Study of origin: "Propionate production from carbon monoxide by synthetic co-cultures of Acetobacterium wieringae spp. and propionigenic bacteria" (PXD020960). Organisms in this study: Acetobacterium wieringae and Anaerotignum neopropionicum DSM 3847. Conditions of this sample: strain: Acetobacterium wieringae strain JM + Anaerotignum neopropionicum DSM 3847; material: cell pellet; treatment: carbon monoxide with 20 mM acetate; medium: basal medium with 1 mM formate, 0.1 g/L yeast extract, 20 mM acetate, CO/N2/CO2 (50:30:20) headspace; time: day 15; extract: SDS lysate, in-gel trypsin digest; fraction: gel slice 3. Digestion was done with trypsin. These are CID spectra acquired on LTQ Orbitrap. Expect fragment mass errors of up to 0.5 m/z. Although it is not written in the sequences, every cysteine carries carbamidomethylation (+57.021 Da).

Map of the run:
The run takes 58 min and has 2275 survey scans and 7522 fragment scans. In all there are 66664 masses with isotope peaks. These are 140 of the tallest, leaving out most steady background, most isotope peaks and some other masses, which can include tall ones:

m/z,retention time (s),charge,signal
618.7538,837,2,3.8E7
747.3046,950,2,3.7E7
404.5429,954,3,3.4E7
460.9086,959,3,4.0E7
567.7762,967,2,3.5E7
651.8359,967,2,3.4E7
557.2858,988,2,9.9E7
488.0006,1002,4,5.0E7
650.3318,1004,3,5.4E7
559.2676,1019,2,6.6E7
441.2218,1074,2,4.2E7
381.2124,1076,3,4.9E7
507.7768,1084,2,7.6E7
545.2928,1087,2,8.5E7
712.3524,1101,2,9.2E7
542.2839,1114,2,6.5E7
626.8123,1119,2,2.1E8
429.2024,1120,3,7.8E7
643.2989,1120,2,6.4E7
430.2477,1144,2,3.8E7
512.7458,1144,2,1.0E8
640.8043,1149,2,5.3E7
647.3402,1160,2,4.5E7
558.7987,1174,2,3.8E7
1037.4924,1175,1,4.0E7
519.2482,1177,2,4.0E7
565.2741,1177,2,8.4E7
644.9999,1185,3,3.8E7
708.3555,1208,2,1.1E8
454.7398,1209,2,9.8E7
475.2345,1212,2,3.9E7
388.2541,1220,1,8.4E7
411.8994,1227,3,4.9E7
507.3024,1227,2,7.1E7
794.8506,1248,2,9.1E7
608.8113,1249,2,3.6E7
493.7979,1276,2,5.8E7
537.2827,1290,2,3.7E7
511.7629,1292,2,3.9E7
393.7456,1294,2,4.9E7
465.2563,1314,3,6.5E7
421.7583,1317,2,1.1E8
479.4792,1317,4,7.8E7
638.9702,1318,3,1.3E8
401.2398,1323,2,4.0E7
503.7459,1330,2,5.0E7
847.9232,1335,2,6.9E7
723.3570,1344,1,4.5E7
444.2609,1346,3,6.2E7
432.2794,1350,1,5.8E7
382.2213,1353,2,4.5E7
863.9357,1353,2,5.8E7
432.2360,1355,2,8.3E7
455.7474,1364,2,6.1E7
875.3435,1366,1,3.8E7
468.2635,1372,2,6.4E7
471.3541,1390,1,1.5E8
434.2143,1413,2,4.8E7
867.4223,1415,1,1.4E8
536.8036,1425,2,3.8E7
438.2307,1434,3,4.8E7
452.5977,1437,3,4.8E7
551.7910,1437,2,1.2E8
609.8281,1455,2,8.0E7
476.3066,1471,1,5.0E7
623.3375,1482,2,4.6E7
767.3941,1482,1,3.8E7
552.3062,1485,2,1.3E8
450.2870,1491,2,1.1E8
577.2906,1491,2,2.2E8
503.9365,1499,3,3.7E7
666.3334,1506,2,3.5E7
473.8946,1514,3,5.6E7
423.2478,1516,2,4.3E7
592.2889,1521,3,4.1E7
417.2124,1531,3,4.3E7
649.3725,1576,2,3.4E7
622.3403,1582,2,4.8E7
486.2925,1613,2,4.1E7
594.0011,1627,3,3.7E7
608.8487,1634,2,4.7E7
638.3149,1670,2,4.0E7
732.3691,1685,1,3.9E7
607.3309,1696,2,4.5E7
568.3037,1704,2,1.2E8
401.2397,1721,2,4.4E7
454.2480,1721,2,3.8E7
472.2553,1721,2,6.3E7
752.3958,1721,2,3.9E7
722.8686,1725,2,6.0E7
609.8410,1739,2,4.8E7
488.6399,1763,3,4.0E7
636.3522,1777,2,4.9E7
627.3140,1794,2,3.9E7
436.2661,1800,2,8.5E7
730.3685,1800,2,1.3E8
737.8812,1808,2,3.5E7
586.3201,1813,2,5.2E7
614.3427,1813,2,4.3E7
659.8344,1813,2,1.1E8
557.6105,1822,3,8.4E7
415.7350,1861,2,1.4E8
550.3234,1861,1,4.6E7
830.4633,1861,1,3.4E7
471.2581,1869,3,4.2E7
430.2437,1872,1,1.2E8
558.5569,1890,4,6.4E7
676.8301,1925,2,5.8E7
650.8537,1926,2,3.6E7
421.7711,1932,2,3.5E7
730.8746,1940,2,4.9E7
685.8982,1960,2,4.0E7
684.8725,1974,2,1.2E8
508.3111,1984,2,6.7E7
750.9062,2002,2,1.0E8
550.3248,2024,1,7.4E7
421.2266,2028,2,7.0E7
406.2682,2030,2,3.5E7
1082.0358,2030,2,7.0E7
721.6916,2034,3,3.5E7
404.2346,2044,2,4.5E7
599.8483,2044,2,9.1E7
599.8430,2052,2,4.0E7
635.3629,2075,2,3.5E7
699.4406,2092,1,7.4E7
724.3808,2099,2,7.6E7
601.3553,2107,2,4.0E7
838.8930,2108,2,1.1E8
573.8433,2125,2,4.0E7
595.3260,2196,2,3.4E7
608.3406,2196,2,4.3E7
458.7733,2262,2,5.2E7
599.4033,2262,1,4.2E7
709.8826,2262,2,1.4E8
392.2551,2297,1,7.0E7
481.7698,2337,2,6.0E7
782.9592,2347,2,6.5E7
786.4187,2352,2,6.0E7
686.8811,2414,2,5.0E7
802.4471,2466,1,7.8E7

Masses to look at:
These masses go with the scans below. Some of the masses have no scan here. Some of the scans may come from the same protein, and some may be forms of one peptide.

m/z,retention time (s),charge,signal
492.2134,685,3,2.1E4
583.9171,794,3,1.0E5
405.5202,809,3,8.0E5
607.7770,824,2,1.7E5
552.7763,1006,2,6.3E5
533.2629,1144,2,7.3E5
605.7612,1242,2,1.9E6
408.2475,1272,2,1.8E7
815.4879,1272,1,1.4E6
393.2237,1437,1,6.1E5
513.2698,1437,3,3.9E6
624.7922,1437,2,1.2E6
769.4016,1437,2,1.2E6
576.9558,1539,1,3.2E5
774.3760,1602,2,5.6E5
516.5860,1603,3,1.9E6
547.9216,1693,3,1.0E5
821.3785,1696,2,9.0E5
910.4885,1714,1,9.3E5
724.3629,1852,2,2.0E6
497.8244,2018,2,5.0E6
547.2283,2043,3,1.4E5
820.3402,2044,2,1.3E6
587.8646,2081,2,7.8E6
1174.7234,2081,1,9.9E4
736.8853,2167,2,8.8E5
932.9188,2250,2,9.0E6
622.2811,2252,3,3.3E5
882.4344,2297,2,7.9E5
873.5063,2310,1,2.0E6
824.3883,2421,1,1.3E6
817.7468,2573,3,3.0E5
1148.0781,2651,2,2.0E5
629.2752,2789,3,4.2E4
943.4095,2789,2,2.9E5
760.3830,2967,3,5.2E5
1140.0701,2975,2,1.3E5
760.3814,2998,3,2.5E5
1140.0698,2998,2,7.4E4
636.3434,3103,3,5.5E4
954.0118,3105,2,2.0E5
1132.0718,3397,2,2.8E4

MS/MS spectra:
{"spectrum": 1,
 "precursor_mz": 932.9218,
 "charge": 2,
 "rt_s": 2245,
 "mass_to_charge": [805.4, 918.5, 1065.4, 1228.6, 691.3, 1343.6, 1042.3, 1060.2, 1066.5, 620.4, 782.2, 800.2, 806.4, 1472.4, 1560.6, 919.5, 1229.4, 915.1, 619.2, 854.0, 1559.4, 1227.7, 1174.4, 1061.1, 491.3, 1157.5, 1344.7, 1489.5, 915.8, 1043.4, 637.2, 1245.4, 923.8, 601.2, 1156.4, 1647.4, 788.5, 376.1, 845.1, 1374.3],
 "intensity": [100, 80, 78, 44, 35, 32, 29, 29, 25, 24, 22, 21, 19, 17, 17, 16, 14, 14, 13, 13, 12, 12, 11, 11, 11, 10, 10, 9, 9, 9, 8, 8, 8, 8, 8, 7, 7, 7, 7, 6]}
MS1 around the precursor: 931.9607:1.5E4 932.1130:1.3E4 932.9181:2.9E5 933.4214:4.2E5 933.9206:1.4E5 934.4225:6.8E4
Top candidate: TGFSEDYFLNAEDASAK
Posterior probability: 0.99
Source protein: Cytidylate kinase (cmk_3, A0A136WBG4, Anaerotignum neopropionicum)
Explained peaks: y4 376.1; y5 491.3; b6-H2O 619.2; y6 620.4; b6 637.2; y7 691.3; b7-H2O 782.2; y8-NH3 788.5; b7 800.2; y8 805.4; y8 isotope 806.4; y15^2+ 854.0; y9 918.5; y9 isotope 919.5; parent-H2O^2+ 923.8; b9-H2O 1042.3; b9-H2O isotope 1043.4; b9 1060.2; b9 isotope 1061.1; y10 1065.4; y10 isotope 1066.5; b10-H2O 1156.4; b10-NH3 1157.5; b10 1174.4; b11-H2O 1227.7; y11 1228.6; y11 isotope 1229.4; b11 1245.4; y12 1343.6; y12 isotope 1344.7; b12 1374.3; y13 or b13-NH3 1472.4; b13 1489.5; y14 1559.4; b14 1560.6; b15 1647.4

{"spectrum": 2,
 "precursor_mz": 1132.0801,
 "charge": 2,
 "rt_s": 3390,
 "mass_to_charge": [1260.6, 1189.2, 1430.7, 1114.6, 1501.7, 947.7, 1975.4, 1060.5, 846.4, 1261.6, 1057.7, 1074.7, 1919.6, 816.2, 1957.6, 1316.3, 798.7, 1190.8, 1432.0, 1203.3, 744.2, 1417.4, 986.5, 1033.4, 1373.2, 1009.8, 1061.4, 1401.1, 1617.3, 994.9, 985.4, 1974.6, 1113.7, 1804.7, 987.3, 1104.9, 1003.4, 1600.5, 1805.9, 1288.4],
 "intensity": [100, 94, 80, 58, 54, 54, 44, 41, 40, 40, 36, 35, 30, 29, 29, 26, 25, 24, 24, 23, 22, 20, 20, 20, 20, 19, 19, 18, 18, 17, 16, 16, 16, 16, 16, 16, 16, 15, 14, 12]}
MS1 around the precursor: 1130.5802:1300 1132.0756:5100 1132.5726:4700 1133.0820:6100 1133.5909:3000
Top candidate: NMVNATMAGLAELTTVEEVAAK
Posterior probability: 0.90
Source protein: Small ribosomal subunit protein uS5 (rpsE, A0A1F2PKD7, Acetobacterium wieringae)
Explained peaks: b7-H2O 744.2; b8-NH3 816.2; y8 846.4; y9 947.7; b10-H2O 985.4; b10-NH3 986.5; b10-NH3 isotope 987.3; b10 1003.4; y20^2+ 1009.8; y10 1060.5; y10 isotope 1061.4; b11 or y21^2+ 1074.7; y11 1189.2; b12 1203.3; y12 1260.6; y12 isotope 1261.6; b14 1417.4; y14 1430.7; y15 1501.7; y18 1804.7; y18 isotope 1805.9; b19 1974.6

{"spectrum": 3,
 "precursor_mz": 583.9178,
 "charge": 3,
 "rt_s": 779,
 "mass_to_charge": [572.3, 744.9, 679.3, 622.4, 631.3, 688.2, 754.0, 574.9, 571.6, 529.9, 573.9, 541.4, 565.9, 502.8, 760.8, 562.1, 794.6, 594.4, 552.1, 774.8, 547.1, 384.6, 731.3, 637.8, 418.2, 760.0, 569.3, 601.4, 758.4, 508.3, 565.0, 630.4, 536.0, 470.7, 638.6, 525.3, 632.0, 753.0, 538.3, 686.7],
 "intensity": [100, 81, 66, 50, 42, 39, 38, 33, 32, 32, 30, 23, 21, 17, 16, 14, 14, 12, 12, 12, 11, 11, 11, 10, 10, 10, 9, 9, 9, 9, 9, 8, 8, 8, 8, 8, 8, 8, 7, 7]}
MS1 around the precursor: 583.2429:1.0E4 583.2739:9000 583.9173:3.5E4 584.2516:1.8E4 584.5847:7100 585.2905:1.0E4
Top candidate: unknown

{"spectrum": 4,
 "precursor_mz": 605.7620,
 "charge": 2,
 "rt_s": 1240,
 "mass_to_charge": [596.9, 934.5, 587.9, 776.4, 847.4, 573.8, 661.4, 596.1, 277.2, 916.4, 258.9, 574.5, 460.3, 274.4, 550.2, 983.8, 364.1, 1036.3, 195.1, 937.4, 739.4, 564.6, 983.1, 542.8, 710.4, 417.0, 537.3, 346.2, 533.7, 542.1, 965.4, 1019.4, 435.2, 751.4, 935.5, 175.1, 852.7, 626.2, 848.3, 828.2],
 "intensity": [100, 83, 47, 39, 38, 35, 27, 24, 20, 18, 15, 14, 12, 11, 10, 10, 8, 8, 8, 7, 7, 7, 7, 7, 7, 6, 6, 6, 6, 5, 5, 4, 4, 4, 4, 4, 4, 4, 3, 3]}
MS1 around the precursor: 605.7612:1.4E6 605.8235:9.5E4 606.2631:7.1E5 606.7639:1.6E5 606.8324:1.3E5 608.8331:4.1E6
Top candidate: M[+15.9949]ESADSNWVR
Posterior probability: 0.99
Source protein: RING-type E3 ubiquitin transferase (FXB42_10075, A0A5D0WK29, Acetobacterium wieringae)
Explained peaks: y1 175.1; y2 274.4; b2 277.2; b3-H2O 346.2; b3 364.1; b4 435.2; y3 460.3; b5 550.2; y4 574.5; parent-H2O^2+ 596.9; y5 661.4; b7 751.4; y6 776.4; y7 847.4; y7 isotope 848.3; y8 934.5; y8 isotope 935.5; b8 937.4; b9-NH3 1019.4

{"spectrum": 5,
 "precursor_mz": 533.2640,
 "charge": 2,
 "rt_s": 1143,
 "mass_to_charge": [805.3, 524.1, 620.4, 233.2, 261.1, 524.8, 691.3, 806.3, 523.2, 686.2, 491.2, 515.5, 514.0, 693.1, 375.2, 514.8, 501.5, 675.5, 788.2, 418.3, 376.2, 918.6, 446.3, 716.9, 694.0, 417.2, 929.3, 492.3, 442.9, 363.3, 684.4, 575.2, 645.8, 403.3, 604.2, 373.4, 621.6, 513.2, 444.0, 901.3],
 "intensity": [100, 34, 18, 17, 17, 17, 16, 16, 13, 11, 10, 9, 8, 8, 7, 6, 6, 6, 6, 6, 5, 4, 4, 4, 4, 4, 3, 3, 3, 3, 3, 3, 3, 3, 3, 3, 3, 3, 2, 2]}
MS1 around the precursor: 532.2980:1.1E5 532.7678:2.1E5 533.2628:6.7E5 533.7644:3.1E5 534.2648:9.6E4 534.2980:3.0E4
Relative to scan 1, the neutral mass is about 799.32 Da lighter. The peaks in common include that scan's y5, y6, y7, y8 and y9. Moved by the same mass: that scan's b9 to 261.1 (b2 here), b10 to 375.2 (b3 here), b11 to 446.3 (b4 here), b12 to 575.2 (b5 here).
Top candidate: FLNAEDASAK
Posterior probability: 0.99
Source protein: Cytidylate kinase (cmk_3, A0A136WBG4, Anaerotignum neopropionicum)
Explained peaks: a2 233.2; b2 261.1; b3 375.2; y8^2+ 403.3; a4 418.3; b4 446.3; y5 491.2; y5 isotope 492.3; parent-H2O^2+ 524.1; b5 575.2; y6 620.4; y7 691.3; y8 805.3; y8 isotope 806.3; y9 918.6

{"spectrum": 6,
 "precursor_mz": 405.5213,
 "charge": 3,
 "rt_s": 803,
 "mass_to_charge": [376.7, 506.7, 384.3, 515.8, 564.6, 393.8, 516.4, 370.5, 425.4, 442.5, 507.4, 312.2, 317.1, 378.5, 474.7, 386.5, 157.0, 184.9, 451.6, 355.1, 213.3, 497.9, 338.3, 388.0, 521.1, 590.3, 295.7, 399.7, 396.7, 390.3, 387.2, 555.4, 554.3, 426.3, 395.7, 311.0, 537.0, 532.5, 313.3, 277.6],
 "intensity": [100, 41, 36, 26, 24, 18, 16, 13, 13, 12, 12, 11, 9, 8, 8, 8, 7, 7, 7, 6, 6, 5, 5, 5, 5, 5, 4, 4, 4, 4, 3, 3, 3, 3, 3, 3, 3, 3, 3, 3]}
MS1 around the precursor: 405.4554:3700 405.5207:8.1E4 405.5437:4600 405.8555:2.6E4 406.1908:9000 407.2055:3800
Top candidate: SPEEM[+15.9949]AELHR
Posterior probability: 0.99
Source protein: LUD domain-containing protein (CLNEO_13310, A0A136WFY4, Anaerotignum neopropionicum)
Explained peaks: y2 312.2; y9^3+ 376.7; y3 425.4; y3 isotope 426.3; y8-H2O^2+ 506.7; y8^2+ 515.8; y4 554.3; y9^2+ 564.6; b5 590.3

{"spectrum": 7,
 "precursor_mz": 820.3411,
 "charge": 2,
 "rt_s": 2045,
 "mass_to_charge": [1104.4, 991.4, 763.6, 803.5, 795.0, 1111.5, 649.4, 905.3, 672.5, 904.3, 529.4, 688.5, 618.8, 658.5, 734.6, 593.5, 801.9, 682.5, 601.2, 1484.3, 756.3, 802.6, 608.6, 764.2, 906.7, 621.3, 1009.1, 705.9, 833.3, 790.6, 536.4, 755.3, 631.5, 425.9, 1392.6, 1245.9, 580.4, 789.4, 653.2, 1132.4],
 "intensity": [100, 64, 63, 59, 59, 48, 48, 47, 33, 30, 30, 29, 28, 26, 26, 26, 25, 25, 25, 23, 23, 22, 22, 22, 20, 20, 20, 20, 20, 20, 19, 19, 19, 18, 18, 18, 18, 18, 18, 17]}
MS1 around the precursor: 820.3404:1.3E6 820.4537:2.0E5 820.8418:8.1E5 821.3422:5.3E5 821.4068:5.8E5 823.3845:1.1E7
Top candidate: SADYVLSDMENCVH
Posterior probability: 0.99
Source protein: Cytidylate kinase (cmk_3, A0A136WBG4, Anaerotignum neopropionicum)
Explained peaks: y4 529.4; b5 536.4; y10-H2O^2+ 593.5; a6 621.3; b6-H2O 631.5; b6 649.4; y5 658.5; y6 789.4; b8-H2O 833.3; y7 904.3; y8 991.4; y9 1104.4; b10 1111.5

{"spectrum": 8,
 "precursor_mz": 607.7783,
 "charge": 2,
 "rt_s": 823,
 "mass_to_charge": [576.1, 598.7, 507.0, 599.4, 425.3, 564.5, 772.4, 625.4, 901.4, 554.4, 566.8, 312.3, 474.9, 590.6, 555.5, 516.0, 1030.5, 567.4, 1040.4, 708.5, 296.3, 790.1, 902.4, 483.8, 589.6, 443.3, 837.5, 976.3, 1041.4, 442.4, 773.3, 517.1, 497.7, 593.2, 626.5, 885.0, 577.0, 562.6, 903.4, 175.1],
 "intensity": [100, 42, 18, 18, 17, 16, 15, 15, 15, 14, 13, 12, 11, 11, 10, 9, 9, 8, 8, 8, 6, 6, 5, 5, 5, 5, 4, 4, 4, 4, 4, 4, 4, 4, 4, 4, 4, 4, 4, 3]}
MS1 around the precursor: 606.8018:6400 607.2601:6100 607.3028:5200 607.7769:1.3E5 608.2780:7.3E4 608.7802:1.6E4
Same neutral mass as scan 6, at another charge and at about the same time. The peaks in common include that scan's y2, y4, y8^2+ and y9^2+.
Top candidate: SPEEM[+15.9949]AELHR
Posterior probability: 0.99
Source protein: LUD domain-containing protein (CLNEO_13310, A0A136WFY4, Anaerotignum neopropionicum)
Explained peaks: y1 175.1; b3-H2O 296.3; y2 312.3; y3 or b4-H2O 425.3; b4 443.3; y8-H2O^2+ 507.0; y8^2+ 516.0; y4 554.4; y9^2+ 564.5; parent-H2O^2+ 598.7; y5 625.4; y5 isotope 626.5; y6 772.4; y6 isotope 773.3; y7 901.4; y7 isotope 902.4; y8 1030.5; b9 1040.4; b9 isotope 1041.4

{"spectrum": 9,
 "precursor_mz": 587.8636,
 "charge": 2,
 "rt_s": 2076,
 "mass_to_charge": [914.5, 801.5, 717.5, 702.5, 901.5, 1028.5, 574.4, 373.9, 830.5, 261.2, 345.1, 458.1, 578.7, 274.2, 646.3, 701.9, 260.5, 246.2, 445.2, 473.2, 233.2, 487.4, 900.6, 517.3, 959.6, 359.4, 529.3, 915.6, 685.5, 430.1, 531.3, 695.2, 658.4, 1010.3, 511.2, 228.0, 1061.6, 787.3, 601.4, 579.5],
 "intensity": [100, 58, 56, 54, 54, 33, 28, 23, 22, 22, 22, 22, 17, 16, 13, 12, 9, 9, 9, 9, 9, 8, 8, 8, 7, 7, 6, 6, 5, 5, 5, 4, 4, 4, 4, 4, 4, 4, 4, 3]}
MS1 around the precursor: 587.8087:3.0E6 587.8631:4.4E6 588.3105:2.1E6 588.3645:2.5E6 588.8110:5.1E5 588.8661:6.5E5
Top candidate: IFLVQSQVIK
Posterior probability: 0.99
Source protein: Cytidylate kinase (cmk_3, A0A136WBG4, Anaerotignum neopropionicum)
Explained peaks: a2 233.2; b2 261.2; y3 359.4; a4 445.2; y8^2+ 458.1; b4 473.2; y4 487.4; y9^2+ 531.3; y5 574.4; parent-H2O^2+ 578.7; b5 601.4; y6-NH3 685.5; y6 702.5; y7 801.5; y8 914.5; b9 1028.5; y9 1061.6

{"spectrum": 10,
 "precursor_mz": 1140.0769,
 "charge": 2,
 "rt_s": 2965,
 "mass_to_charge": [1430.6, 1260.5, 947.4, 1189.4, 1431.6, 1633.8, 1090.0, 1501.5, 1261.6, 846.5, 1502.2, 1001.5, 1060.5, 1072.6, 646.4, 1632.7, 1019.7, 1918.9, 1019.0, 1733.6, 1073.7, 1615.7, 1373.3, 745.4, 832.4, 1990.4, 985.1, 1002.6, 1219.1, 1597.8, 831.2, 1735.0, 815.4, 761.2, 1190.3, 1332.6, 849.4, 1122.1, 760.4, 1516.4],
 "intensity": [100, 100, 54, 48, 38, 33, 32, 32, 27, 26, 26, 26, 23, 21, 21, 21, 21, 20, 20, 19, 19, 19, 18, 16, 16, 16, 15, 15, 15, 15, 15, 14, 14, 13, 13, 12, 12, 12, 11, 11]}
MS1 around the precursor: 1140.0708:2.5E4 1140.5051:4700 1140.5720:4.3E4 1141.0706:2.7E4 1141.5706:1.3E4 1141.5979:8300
Relative to scan 2, the neutral mass is about 15.99 Da heavier. The peaks in common include that scan's y8, y9, y10, y11, y12, y14 and y15.
Top candidate: NM[+15.9949]VNATMAGLAELTTVEEVAAK
Posterior probability: 0.90
Source protein: Small ribosomal subunit protein uS5 (rpsE, A0A1F2PKD7, Acetobacterium wieringae)
Explained peaks: y6 646.4; y7 745.4; b7-H2O 760.4; b7-NH3 761.2; b8-H2O 831.2; b8-NH3 832.4; y8 846.5; b8 849.4; y9 947.4; b10-H2O 1001.5; b10-H2O isotope 1002.6; y10 1060.5; b11-H2O 1072.6; y11 1189.4; y11 isotope 1190.3; y12 1260.5; y12 isotope 1261.6; b13 1332.6; y14 1430.6; y14 isotope 1431.6; y15 1501.5; b16-H2O or y16-NH3 1615.7; y16 1632.7; b16 1633.8; y17 1733.6; y19 1918.9

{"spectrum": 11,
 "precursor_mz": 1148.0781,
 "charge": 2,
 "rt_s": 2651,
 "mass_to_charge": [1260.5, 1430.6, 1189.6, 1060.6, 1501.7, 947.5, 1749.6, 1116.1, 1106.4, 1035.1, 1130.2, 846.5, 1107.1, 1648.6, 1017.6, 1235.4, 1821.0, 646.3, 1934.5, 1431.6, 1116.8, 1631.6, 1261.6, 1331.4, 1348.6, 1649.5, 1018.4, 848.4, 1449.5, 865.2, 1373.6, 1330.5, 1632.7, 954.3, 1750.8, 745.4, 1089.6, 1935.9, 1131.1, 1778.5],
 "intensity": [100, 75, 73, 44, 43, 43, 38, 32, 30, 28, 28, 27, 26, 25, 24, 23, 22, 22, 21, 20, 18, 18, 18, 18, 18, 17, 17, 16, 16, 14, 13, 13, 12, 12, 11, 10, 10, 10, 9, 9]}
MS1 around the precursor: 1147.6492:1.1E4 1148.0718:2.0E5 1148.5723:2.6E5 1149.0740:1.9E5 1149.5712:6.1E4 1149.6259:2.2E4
Relative to scan 10, the neutral mass is about 16.00 Da heavier. The peaks in common include that scan's y7, y8, y9, y10, y11, y12, y14 and y15. Moved by the same mass: scan 10's b8 to 865.2, b13 to 1348.6, y16 to 1648.6, y17 to 1749.6.
Top candidate: NM[+15.9949]VNATM[+15.9949]AGLAELTTVEEVAAK
Posterior probability: 0.90
Source protein: Small ribosomal subunit protein uS5 (rpsE, A0A1F2PKD7, Acetobacterium wieringae)
Explained peaks: y6 646.3; y7 745.4; y8 846.5; b8-NH3 848.4; b8 865.2; y9 947.5; y20^2+ 1017.6; y10 1060.6; b11 1106.4; y11 1189.6; b12 1235.4; y12 1260.5; y12 isotope 1261.6; b13-H2O 1330.5; b13-NH3 1331.4; b13 1348.6; y13 1373.6; y14 1430.6; b14 1449.5; y15 1501.7; b16-H2O or y16-NH3 1631.6; y16 1648.6; y16 isotope 1649.5; y17 1749.6; y17 isotope 1750.8; b17 1778.5; y18 1821.0

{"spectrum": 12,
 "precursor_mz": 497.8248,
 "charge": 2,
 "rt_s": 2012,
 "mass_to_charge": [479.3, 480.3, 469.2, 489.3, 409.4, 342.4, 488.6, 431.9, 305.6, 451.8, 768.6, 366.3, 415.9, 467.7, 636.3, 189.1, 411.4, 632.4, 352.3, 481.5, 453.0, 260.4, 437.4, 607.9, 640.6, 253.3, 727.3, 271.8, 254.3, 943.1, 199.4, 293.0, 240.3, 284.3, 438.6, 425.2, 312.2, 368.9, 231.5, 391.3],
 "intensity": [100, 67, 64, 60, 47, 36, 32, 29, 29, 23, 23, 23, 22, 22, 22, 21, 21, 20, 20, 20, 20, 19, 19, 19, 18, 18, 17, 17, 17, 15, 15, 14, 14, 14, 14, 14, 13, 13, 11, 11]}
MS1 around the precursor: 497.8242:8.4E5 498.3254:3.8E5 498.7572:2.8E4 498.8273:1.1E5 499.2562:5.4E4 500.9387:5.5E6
Top candidate: not identified

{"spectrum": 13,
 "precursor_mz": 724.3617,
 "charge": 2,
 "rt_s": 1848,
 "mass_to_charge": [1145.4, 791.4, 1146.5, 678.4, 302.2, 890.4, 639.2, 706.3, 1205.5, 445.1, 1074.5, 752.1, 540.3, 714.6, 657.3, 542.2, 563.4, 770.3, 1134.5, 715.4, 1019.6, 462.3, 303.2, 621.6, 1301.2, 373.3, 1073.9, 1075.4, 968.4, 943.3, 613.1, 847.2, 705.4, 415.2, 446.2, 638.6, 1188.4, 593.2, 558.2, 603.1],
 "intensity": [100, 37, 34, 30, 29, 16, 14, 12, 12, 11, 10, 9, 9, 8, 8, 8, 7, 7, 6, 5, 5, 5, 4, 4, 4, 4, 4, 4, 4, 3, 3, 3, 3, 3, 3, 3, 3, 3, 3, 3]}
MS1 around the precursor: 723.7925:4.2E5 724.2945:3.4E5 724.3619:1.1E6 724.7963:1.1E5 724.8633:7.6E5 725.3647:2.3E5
Top candidate: EIADEVIDTSDIK
Posterior probability: 0.99
Source protein: RNase adapter RapZ (rapZ, A0ABY6HJL5, Acetobacterium wieringae)
Explained peaks: y4-NH3 445.1; y4-NH3 isotope 446.2; y4 462.3; b5-H2O 540.3; b5 558.2; y5 563.4; b6-H2O 639.2; b6 657.3; y6 678.4; b7 770.3; y7 791.4; y8 890.4; b9-H2O 968.4; y9 1019.6; y10 1134.5; b11 1188.4; y11 1205.5

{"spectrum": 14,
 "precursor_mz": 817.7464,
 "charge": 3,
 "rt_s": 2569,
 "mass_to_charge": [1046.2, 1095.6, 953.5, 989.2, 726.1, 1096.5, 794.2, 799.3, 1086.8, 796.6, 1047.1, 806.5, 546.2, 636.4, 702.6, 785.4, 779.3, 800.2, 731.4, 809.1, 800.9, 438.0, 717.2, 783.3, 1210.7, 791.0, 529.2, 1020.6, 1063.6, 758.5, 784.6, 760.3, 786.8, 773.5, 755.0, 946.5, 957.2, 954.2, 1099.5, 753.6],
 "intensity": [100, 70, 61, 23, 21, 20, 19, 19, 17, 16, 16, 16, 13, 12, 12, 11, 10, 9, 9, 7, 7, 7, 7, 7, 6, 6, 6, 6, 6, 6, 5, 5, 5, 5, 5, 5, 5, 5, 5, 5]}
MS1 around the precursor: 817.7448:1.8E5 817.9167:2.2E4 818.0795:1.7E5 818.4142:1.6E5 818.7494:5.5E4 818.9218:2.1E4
Top candidate: NM[+15.9949]VNATM[+15.9949]AGLAELTTVEEVAAKR
Posterior probability: 0.60
Source protein: Small ribosomal subunit protein uS5 (rpsE, A0A1F2PKD7, Acetobacterium wieringae), if the peptide is right
Explained peaks: b5-NH3 529.2; b5 546.2; y18^3+ 636.4; y15^2+ or b7 794.2; y18^2+ 953.5; y19^2+ 989.2; y20^2+ 1046.2; y21-H2O^2+ or y10-NH3 1086.8; y21^2+ 1095.6

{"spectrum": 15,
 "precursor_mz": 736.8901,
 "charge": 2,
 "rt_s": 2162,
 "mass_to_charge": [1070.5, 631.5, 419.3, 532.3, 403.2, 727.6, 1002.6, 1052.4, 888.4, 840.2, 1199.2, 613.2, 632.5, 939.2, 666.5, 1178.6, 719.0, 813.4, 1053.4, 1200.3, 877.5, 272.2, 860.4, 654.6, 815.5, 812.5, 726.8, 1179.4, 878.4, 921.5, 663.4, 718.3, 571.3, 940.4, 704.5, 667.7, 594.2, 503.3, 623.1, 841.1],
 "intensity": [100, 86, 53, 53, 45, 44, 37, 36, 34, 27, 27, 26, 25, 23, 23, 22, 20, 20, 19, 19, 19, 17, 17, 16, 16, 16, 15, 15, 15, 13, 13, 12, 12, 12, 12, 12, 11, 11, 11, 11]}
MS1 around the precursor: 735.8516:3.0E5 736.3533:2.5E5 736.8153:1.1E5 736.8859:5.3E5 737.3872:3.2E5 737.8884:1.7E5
Top candidate: LDELNFKPLPSAE
Posterior probability: 0.99
Source protein: Ribosome maturation factor RimP (rimP, A0A1F2PES1, Acetobacterium wieringae)
Explained peaks: y4 403.2; y6 613.2; b12^2+ 663.4; parent-H2O^2+ 727.6; b7 860.4; y8 888.4; y9 1002.6; b9 1070.5

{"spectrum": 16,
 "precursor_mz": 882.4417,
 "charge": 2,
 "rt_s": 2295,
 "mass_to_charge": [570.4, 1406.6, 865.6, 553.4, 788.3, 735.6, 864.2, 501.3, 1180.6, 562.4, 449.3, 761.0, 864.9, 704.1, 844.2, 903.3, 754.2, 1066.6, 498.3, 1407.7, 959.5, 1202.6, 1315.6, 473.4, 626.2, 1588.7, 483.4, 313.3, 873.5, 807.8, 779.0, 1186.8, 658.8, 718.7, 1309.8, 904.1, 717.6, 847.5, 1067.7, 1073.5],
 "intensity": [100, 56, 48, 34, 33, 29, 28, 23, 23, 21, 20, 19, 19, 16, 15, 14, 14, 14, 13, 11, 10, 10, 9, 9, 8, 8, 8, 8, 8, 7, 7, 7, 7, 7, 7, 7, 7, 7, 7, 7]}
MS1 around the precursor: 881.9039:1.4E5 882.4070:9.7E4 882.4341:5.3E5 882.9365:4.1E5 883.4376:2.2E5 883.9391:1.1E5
Top candidate: WGNPENYDLILNTSK
Posterior probability: 0.90
Source protein: Cytidylate kinase (cmk_3, A0A136WBG4, Anaerotignum neopropionicum)
Explained peaks: y4 449.3; y5 562.4; y12^2+ 704.1; y13^2+ 761.0; y7 788.3; b7-NH3 844.2; parent-H2O^2+ 873.5; y8 903.3; y8 isotope 904.1; b8-NH3 959.5; y9 1066.6; y9 isotope 1067.7; y10 1180.6; b10 1202.6; y11 1309.8; b11 1315.6; y12 1406.6; y12 isotope 1407.7

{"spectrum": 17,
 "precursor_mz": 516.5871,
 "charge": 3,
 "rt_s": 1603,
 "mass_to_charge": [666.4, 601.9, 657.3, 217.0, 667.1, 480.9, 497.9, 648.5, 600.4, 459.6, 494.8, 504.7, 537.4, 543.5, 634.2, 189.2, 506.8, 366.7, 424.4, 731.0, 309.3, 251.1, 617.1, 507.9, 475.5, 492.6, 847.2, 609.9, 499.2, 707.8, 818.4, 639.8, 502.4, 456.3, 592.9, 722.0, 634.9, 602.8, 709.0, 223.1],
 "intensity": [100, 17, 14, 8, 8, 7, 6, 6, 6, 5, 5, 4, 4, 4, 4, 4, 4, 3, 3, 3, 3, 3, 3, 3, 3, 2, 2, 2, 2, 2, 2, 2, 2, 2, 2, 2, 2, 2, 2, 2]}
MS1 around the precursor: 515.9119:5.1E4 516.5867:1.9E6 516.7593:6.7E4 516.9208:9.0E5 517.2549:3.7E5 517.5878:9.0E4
Top candidate: SEEELLDDVKNEK
Posterior probability: 0.99
Source protein: RING-type E3 ubiquitin transferase (FXB42_10075, A0A5D0WK29, Acetobacterium wieringae)
Explained peaks: a2 189.2; b2 217.0; y6^2+ 366.7; y7^2+ 424.4; y8^2+ 480.9; y9^2+ 537.4; y10^2+ 601.9; y11-H2O^2+ 657.3; y11^2+ 666.4; y12^2+ 731.0

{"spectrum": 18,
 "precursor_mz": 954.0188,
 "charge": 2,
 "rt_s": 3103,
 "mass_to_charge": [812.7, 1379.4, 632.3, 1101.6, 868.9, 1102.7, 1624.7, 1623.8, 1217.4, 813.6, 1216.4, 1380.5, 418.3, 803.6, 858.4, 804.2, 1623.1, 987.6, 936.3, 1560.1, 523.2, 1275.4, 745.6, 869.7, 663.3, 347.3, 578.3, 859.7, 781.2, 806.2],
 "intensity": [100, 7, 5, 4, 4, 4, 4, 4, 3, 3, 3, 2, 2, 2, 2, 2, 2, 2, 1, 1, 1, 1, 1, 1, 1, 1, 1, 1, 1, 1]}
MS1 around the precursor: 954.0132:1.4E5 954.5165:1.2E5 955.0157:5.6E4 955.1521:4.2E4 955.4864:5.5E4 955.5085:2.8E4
Top candidate: LGIPFYDNELITLAAEK
Posterior probability: 0.99
Source protein: Cytidylate kinase (cmk_3, A0A136WBG4, Anaerotignum neopropionicum)
Explained peaks: y4 418.3; y6 632.3; y14-H2O^2+ 803.6; y14^2+ 812.7; y15^2+ 868.9; y10 1101.6; y11 1216.4; y12 1379.4; y12 isotope 1380.5; y14 1623.8; y14 isotope 1624.7

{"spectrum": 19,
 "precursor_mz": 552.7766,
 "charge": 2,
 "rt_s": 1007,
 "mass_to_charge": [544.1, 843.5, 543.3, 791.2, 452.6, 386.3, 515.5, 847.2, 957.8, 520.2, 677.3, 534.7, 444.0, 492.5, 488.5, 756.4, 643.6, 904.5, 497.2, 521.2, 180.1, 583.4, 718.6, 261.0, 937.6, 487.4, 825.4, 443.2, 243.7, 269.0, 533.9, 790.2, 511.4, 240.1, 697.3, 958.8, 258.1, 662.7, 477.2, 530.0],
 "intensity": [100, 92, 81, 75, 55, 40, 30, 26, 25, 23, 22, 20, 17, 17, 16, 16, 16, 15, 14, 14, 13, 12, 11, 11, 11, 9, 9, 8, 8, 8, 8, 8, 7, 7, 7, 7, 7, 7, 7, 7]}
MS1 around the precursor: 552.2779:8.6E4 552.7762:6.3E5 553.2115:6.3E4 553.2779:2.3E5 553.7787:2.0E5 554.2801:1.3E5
Top candidate: SLLNGQCGGAK
Posterior probability: 0.70
Other contenders: SLINGQCGGAK, probability 0.30
Source protein: Ion-translocating oxidoreductase complex subunit C (rnfC_3, A0A1F2PDH2, Acetobacterium wieringae)
Explained peaks for the first candidate: y3-NH3 258.1; y9^2+ 452.6; y5 492.5; parent-H2O^2+ 544.1; y7 677.3; b7-NH3 756.4; y8 791.2; y9 904.5

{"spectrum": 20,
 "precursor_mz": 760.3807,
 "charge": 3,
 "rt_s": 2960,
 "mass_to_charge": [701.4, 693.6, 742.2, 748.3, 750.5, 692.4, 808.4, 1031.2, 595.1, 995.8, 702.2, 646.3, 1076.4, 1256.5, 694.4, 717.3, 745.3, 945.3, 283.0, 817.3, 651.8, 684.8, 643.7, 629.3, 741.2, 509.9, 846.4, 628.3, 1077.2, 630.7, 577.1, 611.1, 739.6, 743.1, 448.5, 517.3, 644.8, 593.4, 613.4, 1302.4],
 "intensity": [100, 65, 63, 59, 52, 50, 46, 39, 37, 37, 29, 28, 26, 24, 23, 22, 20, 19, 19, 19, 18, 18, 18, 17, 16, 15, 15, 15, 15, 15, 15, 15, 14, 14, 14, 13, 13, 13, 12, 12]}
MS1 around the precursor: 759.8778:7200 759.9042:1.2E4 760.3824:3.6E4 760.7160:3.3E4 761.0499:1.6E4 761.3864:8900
The same neutral mass as scan 10, in a different charge state and at about the same time. A modification may sit on another residue here, which would move the fragments between the two sites. Recurring here: scan 10's y6, y7 and y8.
Top candidate: NMVNATM[+15.9949]AGLAELTTVEEVAAK
Posterior probability: 0.65
Other contenders: NM[+15.9949]VNATMAGLAELTTVEEVAAK, probability 0.25
Source protein: Small ribosomal subunit protein uS5 (rpsE, A0A1F2PKD7, Acetobacterium wieringae)
Explained peaks for the first candidate: y5 517.3; y11^2+ 595.1; y6-H2O 628.3; y6-NH3 629.3; y12^2+ 630.7; y6 646.3; b14^2+ 717.3; y7 745.3; b16-H2O^2+ 808.4; b16^2+ 817.3; y8 846.4; b19^2+ 995.8; b20^2+ 1031.2

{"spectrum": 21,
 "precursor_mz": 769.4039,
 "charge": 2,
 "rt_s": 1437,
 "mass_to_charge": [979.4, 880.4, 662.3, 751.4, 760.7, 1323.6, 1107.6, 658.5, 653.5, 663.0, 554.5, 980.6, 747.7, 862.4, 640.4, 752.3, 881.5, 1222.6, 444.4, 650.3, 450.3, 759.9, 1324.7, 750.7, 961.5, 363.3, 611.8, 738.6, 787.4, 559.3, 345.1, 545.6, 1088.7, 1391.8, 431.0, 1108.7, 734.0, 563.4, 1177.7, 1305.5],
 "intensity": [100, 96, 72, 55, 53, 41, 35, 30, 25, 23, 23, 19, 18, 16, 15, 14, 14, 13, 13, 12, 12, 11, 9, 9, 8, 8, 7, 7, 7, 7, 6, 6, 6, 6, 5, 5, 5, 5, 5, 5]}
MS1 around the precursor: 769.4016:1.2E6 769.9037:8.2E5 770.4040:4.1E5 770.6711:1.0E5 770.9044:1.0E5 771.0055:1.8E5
Top candidate: TITDKVETSLSSEK
Posterior probability: 0.99
Source protein: RING-type E3 ubiquitin transferase (FXB42_10075, A0A5D0WK29, Acetobacterium wieringae)
Explained peaks: y3-H2O 345.1; y3 363.3; y4 450.3; y10^2+ 554.5; b5 559.3; y5 563.4; y11^2+ 611.8; b6-H2O 640.4; y6 650.3; y12-H2O^2+ 653.5; b6 658.5; y12^2+ 662.3; y7 751.4; y7 isotope 752.3; parent-H2O^2+ 760.7; b7 787.4; y8-H2O 862.4; y8 880.4; y8 isotope 881.5; y9-H2O 961.5; y9 979.4; y9 isotope 980.6; b10 1088.7; y10 1107.6; y10 isotope 1108.7; y11 1222.6; y12 1323.6; y12 isotope 1324.7; b13 1391.8

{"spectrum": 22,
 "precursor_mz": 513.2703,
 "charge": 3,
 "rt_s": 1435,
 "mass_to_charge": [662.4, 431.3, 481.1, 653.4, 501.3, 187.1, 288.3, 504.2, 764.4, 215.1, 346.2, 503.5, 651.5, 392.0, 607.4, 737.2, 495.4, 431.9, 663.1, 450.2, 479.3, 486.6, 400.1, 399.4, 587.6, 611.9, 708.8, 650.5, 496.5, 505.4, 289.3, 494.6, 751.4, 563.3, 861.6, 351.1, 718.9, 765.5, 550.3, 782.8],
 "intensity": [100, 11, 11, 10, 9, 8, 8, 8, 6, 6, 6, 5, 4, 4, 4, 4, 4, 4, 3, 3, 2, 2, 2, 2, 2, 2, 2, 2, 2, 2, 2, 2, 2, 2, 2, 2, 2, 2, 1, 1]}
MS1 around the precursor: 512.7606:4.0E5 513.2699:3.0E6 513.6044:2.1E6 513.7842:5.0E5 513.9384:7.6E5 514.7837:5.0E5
The same neutral mass as scan 21, in a different charge state and at about the same time. The peaks in common include scan 21's y4, y7 and y12^2+.
Top candidate: TITDKVETSLSSEK
Posterior probability: 0.99
Source protein: RING-type E3 ubiquitin transferase (FXB42_10075, A0A5D0WK29, Acetobacterium wieringae)
Explained peaks: a2 187.1; b2 215.1; a3 288.3; y3-NH3 346.2; b4 431.3; y4 450.2; b9-H2O^2+ 479.3; y9-H2O^2+ 481.1; y12-H2O^2+ 653.4; y12^2+ 662.4; y7 751.4

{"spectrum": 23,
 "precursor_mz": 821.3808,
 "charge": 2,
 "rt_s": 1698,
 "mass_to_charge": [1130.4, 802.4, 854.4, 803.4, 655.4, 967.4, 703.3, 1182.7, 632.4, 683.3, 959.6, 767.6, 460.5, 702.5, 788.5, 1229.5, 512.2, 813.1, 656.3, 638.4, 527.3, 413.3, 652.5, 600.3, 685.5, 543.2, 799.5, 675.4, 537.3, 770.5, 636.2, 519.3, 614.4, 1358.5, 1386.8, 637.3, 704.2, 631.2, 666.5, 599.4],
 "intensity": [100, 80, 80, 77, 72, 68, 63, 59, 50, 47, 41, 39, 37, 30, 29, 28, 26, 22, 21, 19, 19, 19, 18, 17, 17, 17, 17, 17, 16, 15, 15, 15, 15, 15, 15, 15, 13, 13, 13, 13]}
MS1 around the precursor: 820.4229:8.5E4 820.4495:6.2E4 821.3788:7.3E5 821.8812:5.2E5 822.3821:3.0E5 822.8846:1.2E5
Top candidate: SPVEVYLSDSSSDEK
Posterior probability: 0.99
Source protein: RING-type E3 ubiquitin transferase (FXB42_10075, A0A5D0WK29, Acetobacterium wieringae)
Explained peaks: b4 413.3; b5 512.2; y6 652.5; b6 675.4; y7 767.6; b7-H2O 770.5; b7 788.5; y8 854.4; y9 967.4; y10 1130.4; y11 1229.5; y12 1358.5

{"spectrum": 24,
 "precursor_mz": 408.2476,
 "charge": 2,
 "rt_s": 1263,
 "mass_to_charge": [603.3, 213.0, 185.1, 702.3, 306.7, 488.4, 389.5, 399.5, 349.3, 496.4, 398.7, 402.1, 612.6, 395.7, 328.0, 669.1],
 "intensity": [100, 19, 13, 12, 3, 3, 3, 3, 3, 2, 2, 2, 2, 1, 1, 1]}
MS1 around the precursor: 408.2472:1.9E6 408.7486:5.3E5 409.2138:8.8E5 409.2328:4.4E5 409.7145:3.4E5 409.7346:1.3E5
Top candidate: IVDVIEK
Posterior probability: 0.95
Source protein: Cytidylate kinase (cmk_3, A0A136WBG4, Anaerotignum neopropionicum)
Explained peaks: a2 185.1; b2 213.0; y3 389.5; y4 488.4; y5 603.3; y6 702.3

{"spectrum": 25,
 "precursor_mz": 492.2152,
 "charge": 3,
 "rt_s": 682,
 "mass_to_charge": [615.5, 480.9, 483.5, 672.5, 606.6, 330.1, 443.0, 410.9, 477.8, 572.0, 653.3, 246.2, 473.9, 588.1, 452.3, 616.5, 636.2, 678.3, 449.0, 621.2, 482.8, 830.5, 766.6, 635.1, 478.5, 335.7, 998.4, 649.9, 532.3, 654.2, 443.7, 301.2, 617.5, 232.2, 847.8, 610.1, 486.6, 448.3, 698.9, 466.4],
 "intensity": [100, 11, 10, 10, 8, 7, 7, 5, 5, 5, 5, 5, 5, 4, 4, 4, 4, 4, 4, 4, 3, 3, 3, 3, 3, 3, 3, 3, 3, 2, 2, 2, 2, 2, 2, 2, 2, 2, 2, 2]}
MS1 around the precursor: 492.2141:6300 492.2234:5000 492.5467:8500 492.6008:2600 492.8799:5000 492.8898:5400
Top candidate: no confident match

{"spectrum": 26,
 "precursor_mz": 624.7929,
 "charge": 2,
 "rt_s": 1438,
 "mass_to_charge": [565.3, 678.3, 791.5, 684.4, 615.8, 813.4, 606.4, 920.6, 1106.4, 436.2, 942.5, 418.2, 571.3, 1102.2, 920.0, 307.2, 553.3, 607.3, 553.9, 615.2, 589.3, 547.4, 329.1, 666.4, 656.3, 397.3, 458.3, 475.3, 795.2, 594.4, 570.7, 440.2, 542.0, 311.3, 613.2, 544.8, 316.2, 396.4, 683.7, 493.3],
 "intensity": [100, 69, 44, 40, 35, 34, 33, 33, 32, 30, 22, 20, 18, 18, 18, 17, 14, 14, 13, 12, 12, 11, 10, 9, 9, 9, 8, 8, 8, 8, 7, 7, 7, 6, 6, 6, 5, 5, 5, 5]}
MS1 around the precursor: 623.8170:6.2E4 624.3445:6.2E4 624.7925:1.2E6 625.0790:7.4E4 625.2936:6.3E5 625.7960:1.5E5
Top candidate: AAGEELLEECK
Posterior probability: 0.99
Source protein: O-acetyl-ADP-ribose deacetylase (ymdB, A0A136WIT6, Anaerotignum neopropionicum)
Explained peaks: y2 307.2; b4-H2O 311.3; b4 329.1; y6^2+ 396.4; y3-H2O 418.2; y3 436.2; b5-H2O 440.2; b5 458.3; y9-H2O^2+ 544.8; b6-H2O 553.3; y9^2+ 553.9; y4 565.3; b6 571.3; y10^2+ 589.3; parent-H2O^2+ 615.8; a7 656.3; b7-H2O 666.4; y5 678.3; b7 684.4; y6 791.5; b8-H2O 795.2; b8 813.4; y7 920.6; b9 942.5; y9 1106.4

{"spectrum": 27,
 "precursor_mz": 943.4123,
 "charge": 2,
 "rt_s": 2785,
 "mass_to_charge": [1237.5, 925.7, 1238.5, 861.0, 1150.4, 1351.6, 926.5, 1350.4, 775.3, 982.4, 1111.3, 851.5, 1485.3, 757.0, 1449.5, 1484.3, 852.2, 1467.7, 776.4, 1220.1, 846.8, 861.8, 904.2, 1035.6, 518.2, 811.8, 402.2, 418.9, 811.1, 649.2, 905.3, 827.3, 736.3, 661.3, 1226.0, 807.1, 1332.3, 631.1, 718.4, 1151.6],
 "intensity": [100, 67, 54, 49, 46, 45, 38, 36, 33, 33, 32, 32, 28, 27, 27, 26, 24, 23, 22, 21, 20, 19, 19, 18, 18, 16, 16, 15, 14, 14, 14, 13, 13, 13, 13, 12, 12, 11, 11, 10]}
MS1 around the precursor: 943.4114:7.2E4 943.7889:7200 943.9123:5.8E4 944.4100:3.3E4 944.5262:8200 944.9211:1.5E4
Relative to scan 7, this peptide measures about 246.14 Da heavier. Shared peaks include scan 7's b6 and b10. Moved by the same mass: that scan's y4 to 775.3 (y6 here), y5 to 904.2 (y7 here), y6 to 1035.6 (y8 here), y7 to 1150.4 (y9 here), y8 to 1237.5 (y10 here).
Top candidate: SADYVLSDMENCVHVF
Posterior probability: 0.99
Source protein: Cytidylate kinase (cmk_3, A0A136WBG4, Anaerotignum neopropionicum)
Explained peaks: y3 402.2; b5-H2O or y8^2+ 518.2; b6-H2O 631.1; b6 649.2; y5 661.3; b7-H2O 718.4; b7 736.3; y6 775.3; y13^2+ 807.1; b8 851.5; b15^2+ 861.0; y7 904.2; y7 isotope 905.3; b9 982.4; y8 1035.6; b10 1111.3; y9 1150.4; y9 isotope 1151.6; y10 1237.5; y10 isotope 1238.5; y11 1350.4; y12 1449.5; b13 1484.3; b13 isotope 1485.3

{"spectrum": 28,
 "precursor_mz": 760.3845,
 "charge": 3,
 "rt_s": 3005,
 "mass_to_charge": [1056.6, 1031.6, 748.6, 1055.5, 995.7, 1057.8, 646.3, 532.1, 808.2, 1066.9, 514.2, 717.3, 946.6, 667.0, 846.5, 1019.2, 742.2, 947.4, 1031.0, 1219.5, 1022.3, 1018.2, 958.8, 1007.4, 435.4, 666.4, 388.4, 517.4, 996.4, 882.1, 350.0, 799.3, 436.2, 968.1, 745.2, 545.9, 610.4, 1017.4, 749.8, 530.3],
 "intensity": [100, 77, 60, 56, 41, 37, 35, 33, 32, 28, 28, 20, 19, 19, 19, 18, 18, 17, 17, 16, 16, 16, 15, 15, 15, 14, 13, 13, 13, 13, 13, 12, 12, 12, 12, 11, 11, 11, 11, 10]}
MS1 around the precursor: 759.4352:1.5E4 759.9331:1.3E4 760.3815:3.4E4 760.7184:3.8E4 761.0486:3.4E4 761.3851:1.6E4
The same neutral mass as scan 10, at another charge. A modification may sit on another residue here, which would move the fragments between the two sites. Recurring here: that scan's y6, y8 and y9.
Top candidate: NMVNATM[+15.9949]AGLAELTTVEEVAAK
Posterior probability: 0.98
Source protein: Small ribosomal subunit protein uS5 (rpsE, A0A1F2PKD7, Acetobacterium wieringae)
Explained peaks: y5 517.4; b5 530.3; b11^2+ 545.9; b12^2+ 610.4; y6 646.3; b13^2+ 667.0; b14^2+ 717.3; b16-H2O^2+ 808.2; y8 846.5; b17^2+ 882.1; b18^2+ 946.6; y9 947.4; y19^2+ 968.1; b19^2+ 995.7; y20^2+ 1017.4; b20^2+ 1031.6; b21^2+ 1066.9; b12 1219.5

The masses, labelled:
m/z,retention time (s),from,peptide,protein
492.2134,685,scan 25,unlabelled,-
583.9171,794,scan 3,unlabelled,-
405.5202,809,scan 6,SPEEM[+15.9949]AELHR,LUD domain-containing protein (A0A136WFY4)
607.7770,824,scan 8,SPEEM[+15.9949]AELHR,LUD domain-containing protein (A0A136WFY4)
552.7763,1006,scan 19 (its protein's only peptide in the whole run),SLLNGQCGGAK (I or L uncertain),Ion-translocating oxidoreductase complex subunit C (A0A1F2PDH2) (rests on one peptide)
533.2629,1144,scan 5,FLNAEDASAK,Cytidylate kinase (A0A136WBG4)
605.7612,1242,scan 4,M[+15.9949]ESADSNWVR,RING-type E3 ubiquitin transferase (A0A5D0WK29)
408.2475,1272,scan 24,IVDVIEK,Cytidylate kinase (A0A136WBG4)
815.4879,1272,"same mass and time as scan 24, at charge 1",IVDVIEK,Cytidylate kinase (A0A136WBG4)
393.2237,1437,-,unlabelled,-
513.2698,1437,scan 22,TITDKVETSLSSEK,RING-type E3 ubiquitin transferase (A0A5D0WK29)
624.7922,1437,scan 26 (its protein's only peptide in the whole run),AAGEELLEECK,ymdB (rests on one peptide)
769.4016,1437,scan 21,TITDKVETSLSSEK,RING-type E3 ubiquitin transferase (A0A5D0WK29)
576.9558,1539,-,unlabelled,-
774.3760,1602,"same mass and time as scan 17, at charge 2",SEEELLDDVKNEK,RING-type E3 ubiquitin transferase (A0A5D0WK29)
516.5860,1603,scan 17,SEEELLDDVKNEK,RING-type E3 ubiquitin transferase (A0A5D0WK29)
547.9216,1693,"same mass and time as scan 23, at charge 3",SPVEVYLSDSSSDEK,RING-type E3 ubiquitin transferase (A0A5D0WK29)
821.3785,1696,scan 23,SPVEVYLSDSSSDEK,RING-type E3 ubiquitin transferase (A0A5D0WK29)
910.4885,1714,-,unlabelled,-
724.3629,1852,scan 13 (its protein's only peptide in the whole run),EIADEVIDTSDIK,rapZ (rests on one peptide)
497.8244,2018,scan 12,unlabelled,-
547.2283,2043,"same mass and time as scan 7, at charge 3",SADYVLSDMENCVH,Cytidylate kinase (A0A136WBG4)
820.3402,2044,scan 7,SADYVLSDMENCVH,Cytidylate kinase (A0A136WBG4)
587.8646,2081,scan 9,IFLVQSQVIK,Cytidylate kinase (A0A136WBG4)
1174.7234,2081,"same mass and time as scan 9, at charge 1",IFLVQSQVIK,Cytidylate kinase (A0A136WBG4)
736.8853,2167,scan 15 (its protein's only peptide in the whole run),LDELNFKPLPSAE,rimP (rests on one peptide)
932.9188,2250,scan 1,TGFSEDYFLNAEDASAK,Cytidylate kinase (A0A136WBG4)
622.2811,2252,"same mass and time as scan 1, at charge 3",TGFSEDYFLNAEDASAK,Cytidylate kinase (A0A136WBG4)
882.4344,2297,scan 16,WGNPENYDLILNTSK,Cytidylate kinase (A0A136WBG4)
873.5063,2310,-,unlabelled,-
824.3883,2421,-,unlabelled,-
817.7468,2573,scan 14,NM[+15.9949]VNATM[+15.9949]AGLAELTTVEEVAAKR (uncertain),"rpsE, if the peptide is right"
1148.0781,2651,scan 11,NM[+15.9949]VNATM[+15.9949]AGLAELTTVEEVAAK,rpsE
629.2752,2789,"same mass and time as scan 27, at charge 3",SADYVLSDMENCVHVF,Cytidylate kinase (A0A136WBG4)
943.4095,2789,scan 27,SADYVLSDMENCVHVF,Cytidylate kinase (A0A136WBG4)
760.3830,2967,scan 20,NMVNATM[+15.9949]AGLAELTTVEEVAAK (site uncertain),rpsE
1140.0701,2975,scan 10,NM[+15.9949]VNATMAGLAELTTVEEVAAK,rpsE
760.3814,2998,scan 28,NMVNATM[+15.9949]AGLAELTTVEEVAAK,rpsE
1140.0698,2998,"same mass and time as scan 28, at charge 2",NMVNATM[+15.9949]AGLAELTTVEEVAAK,rpsE
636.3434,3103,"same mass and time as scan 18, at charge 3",LGIPFYDNELITLAAEK,Cytidylate kinase (A0A136WBG4)
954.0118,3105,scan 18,LGIPFYDNELITLAAEK,Cytidylate kinase (A0A136WBG4)
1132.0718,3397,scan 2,NMVNATMAGLAELTTVEEVAAK,rpsE

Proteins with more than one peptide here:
- Scans 1, 5, 7, 9, 16, 18, 24 and 27: 8 peptides of Cytidylate kinase (cmk_3, A0A136WBG4, Anaerotignum neopropionicum). These scans cover residues 28-61, 85-94, 108-123, 169-183 and 189-195 of its 200 residues.
- Scans 4, 17, 21, 22 and 23: 4 peptides of RING-type E3 ubiquitin transferase (FXB42_10075, A0A5D0WK29, Acetobacterium wieringae). These scans cover residues 108-136, 157-166 and 228-240 of its 262 residues.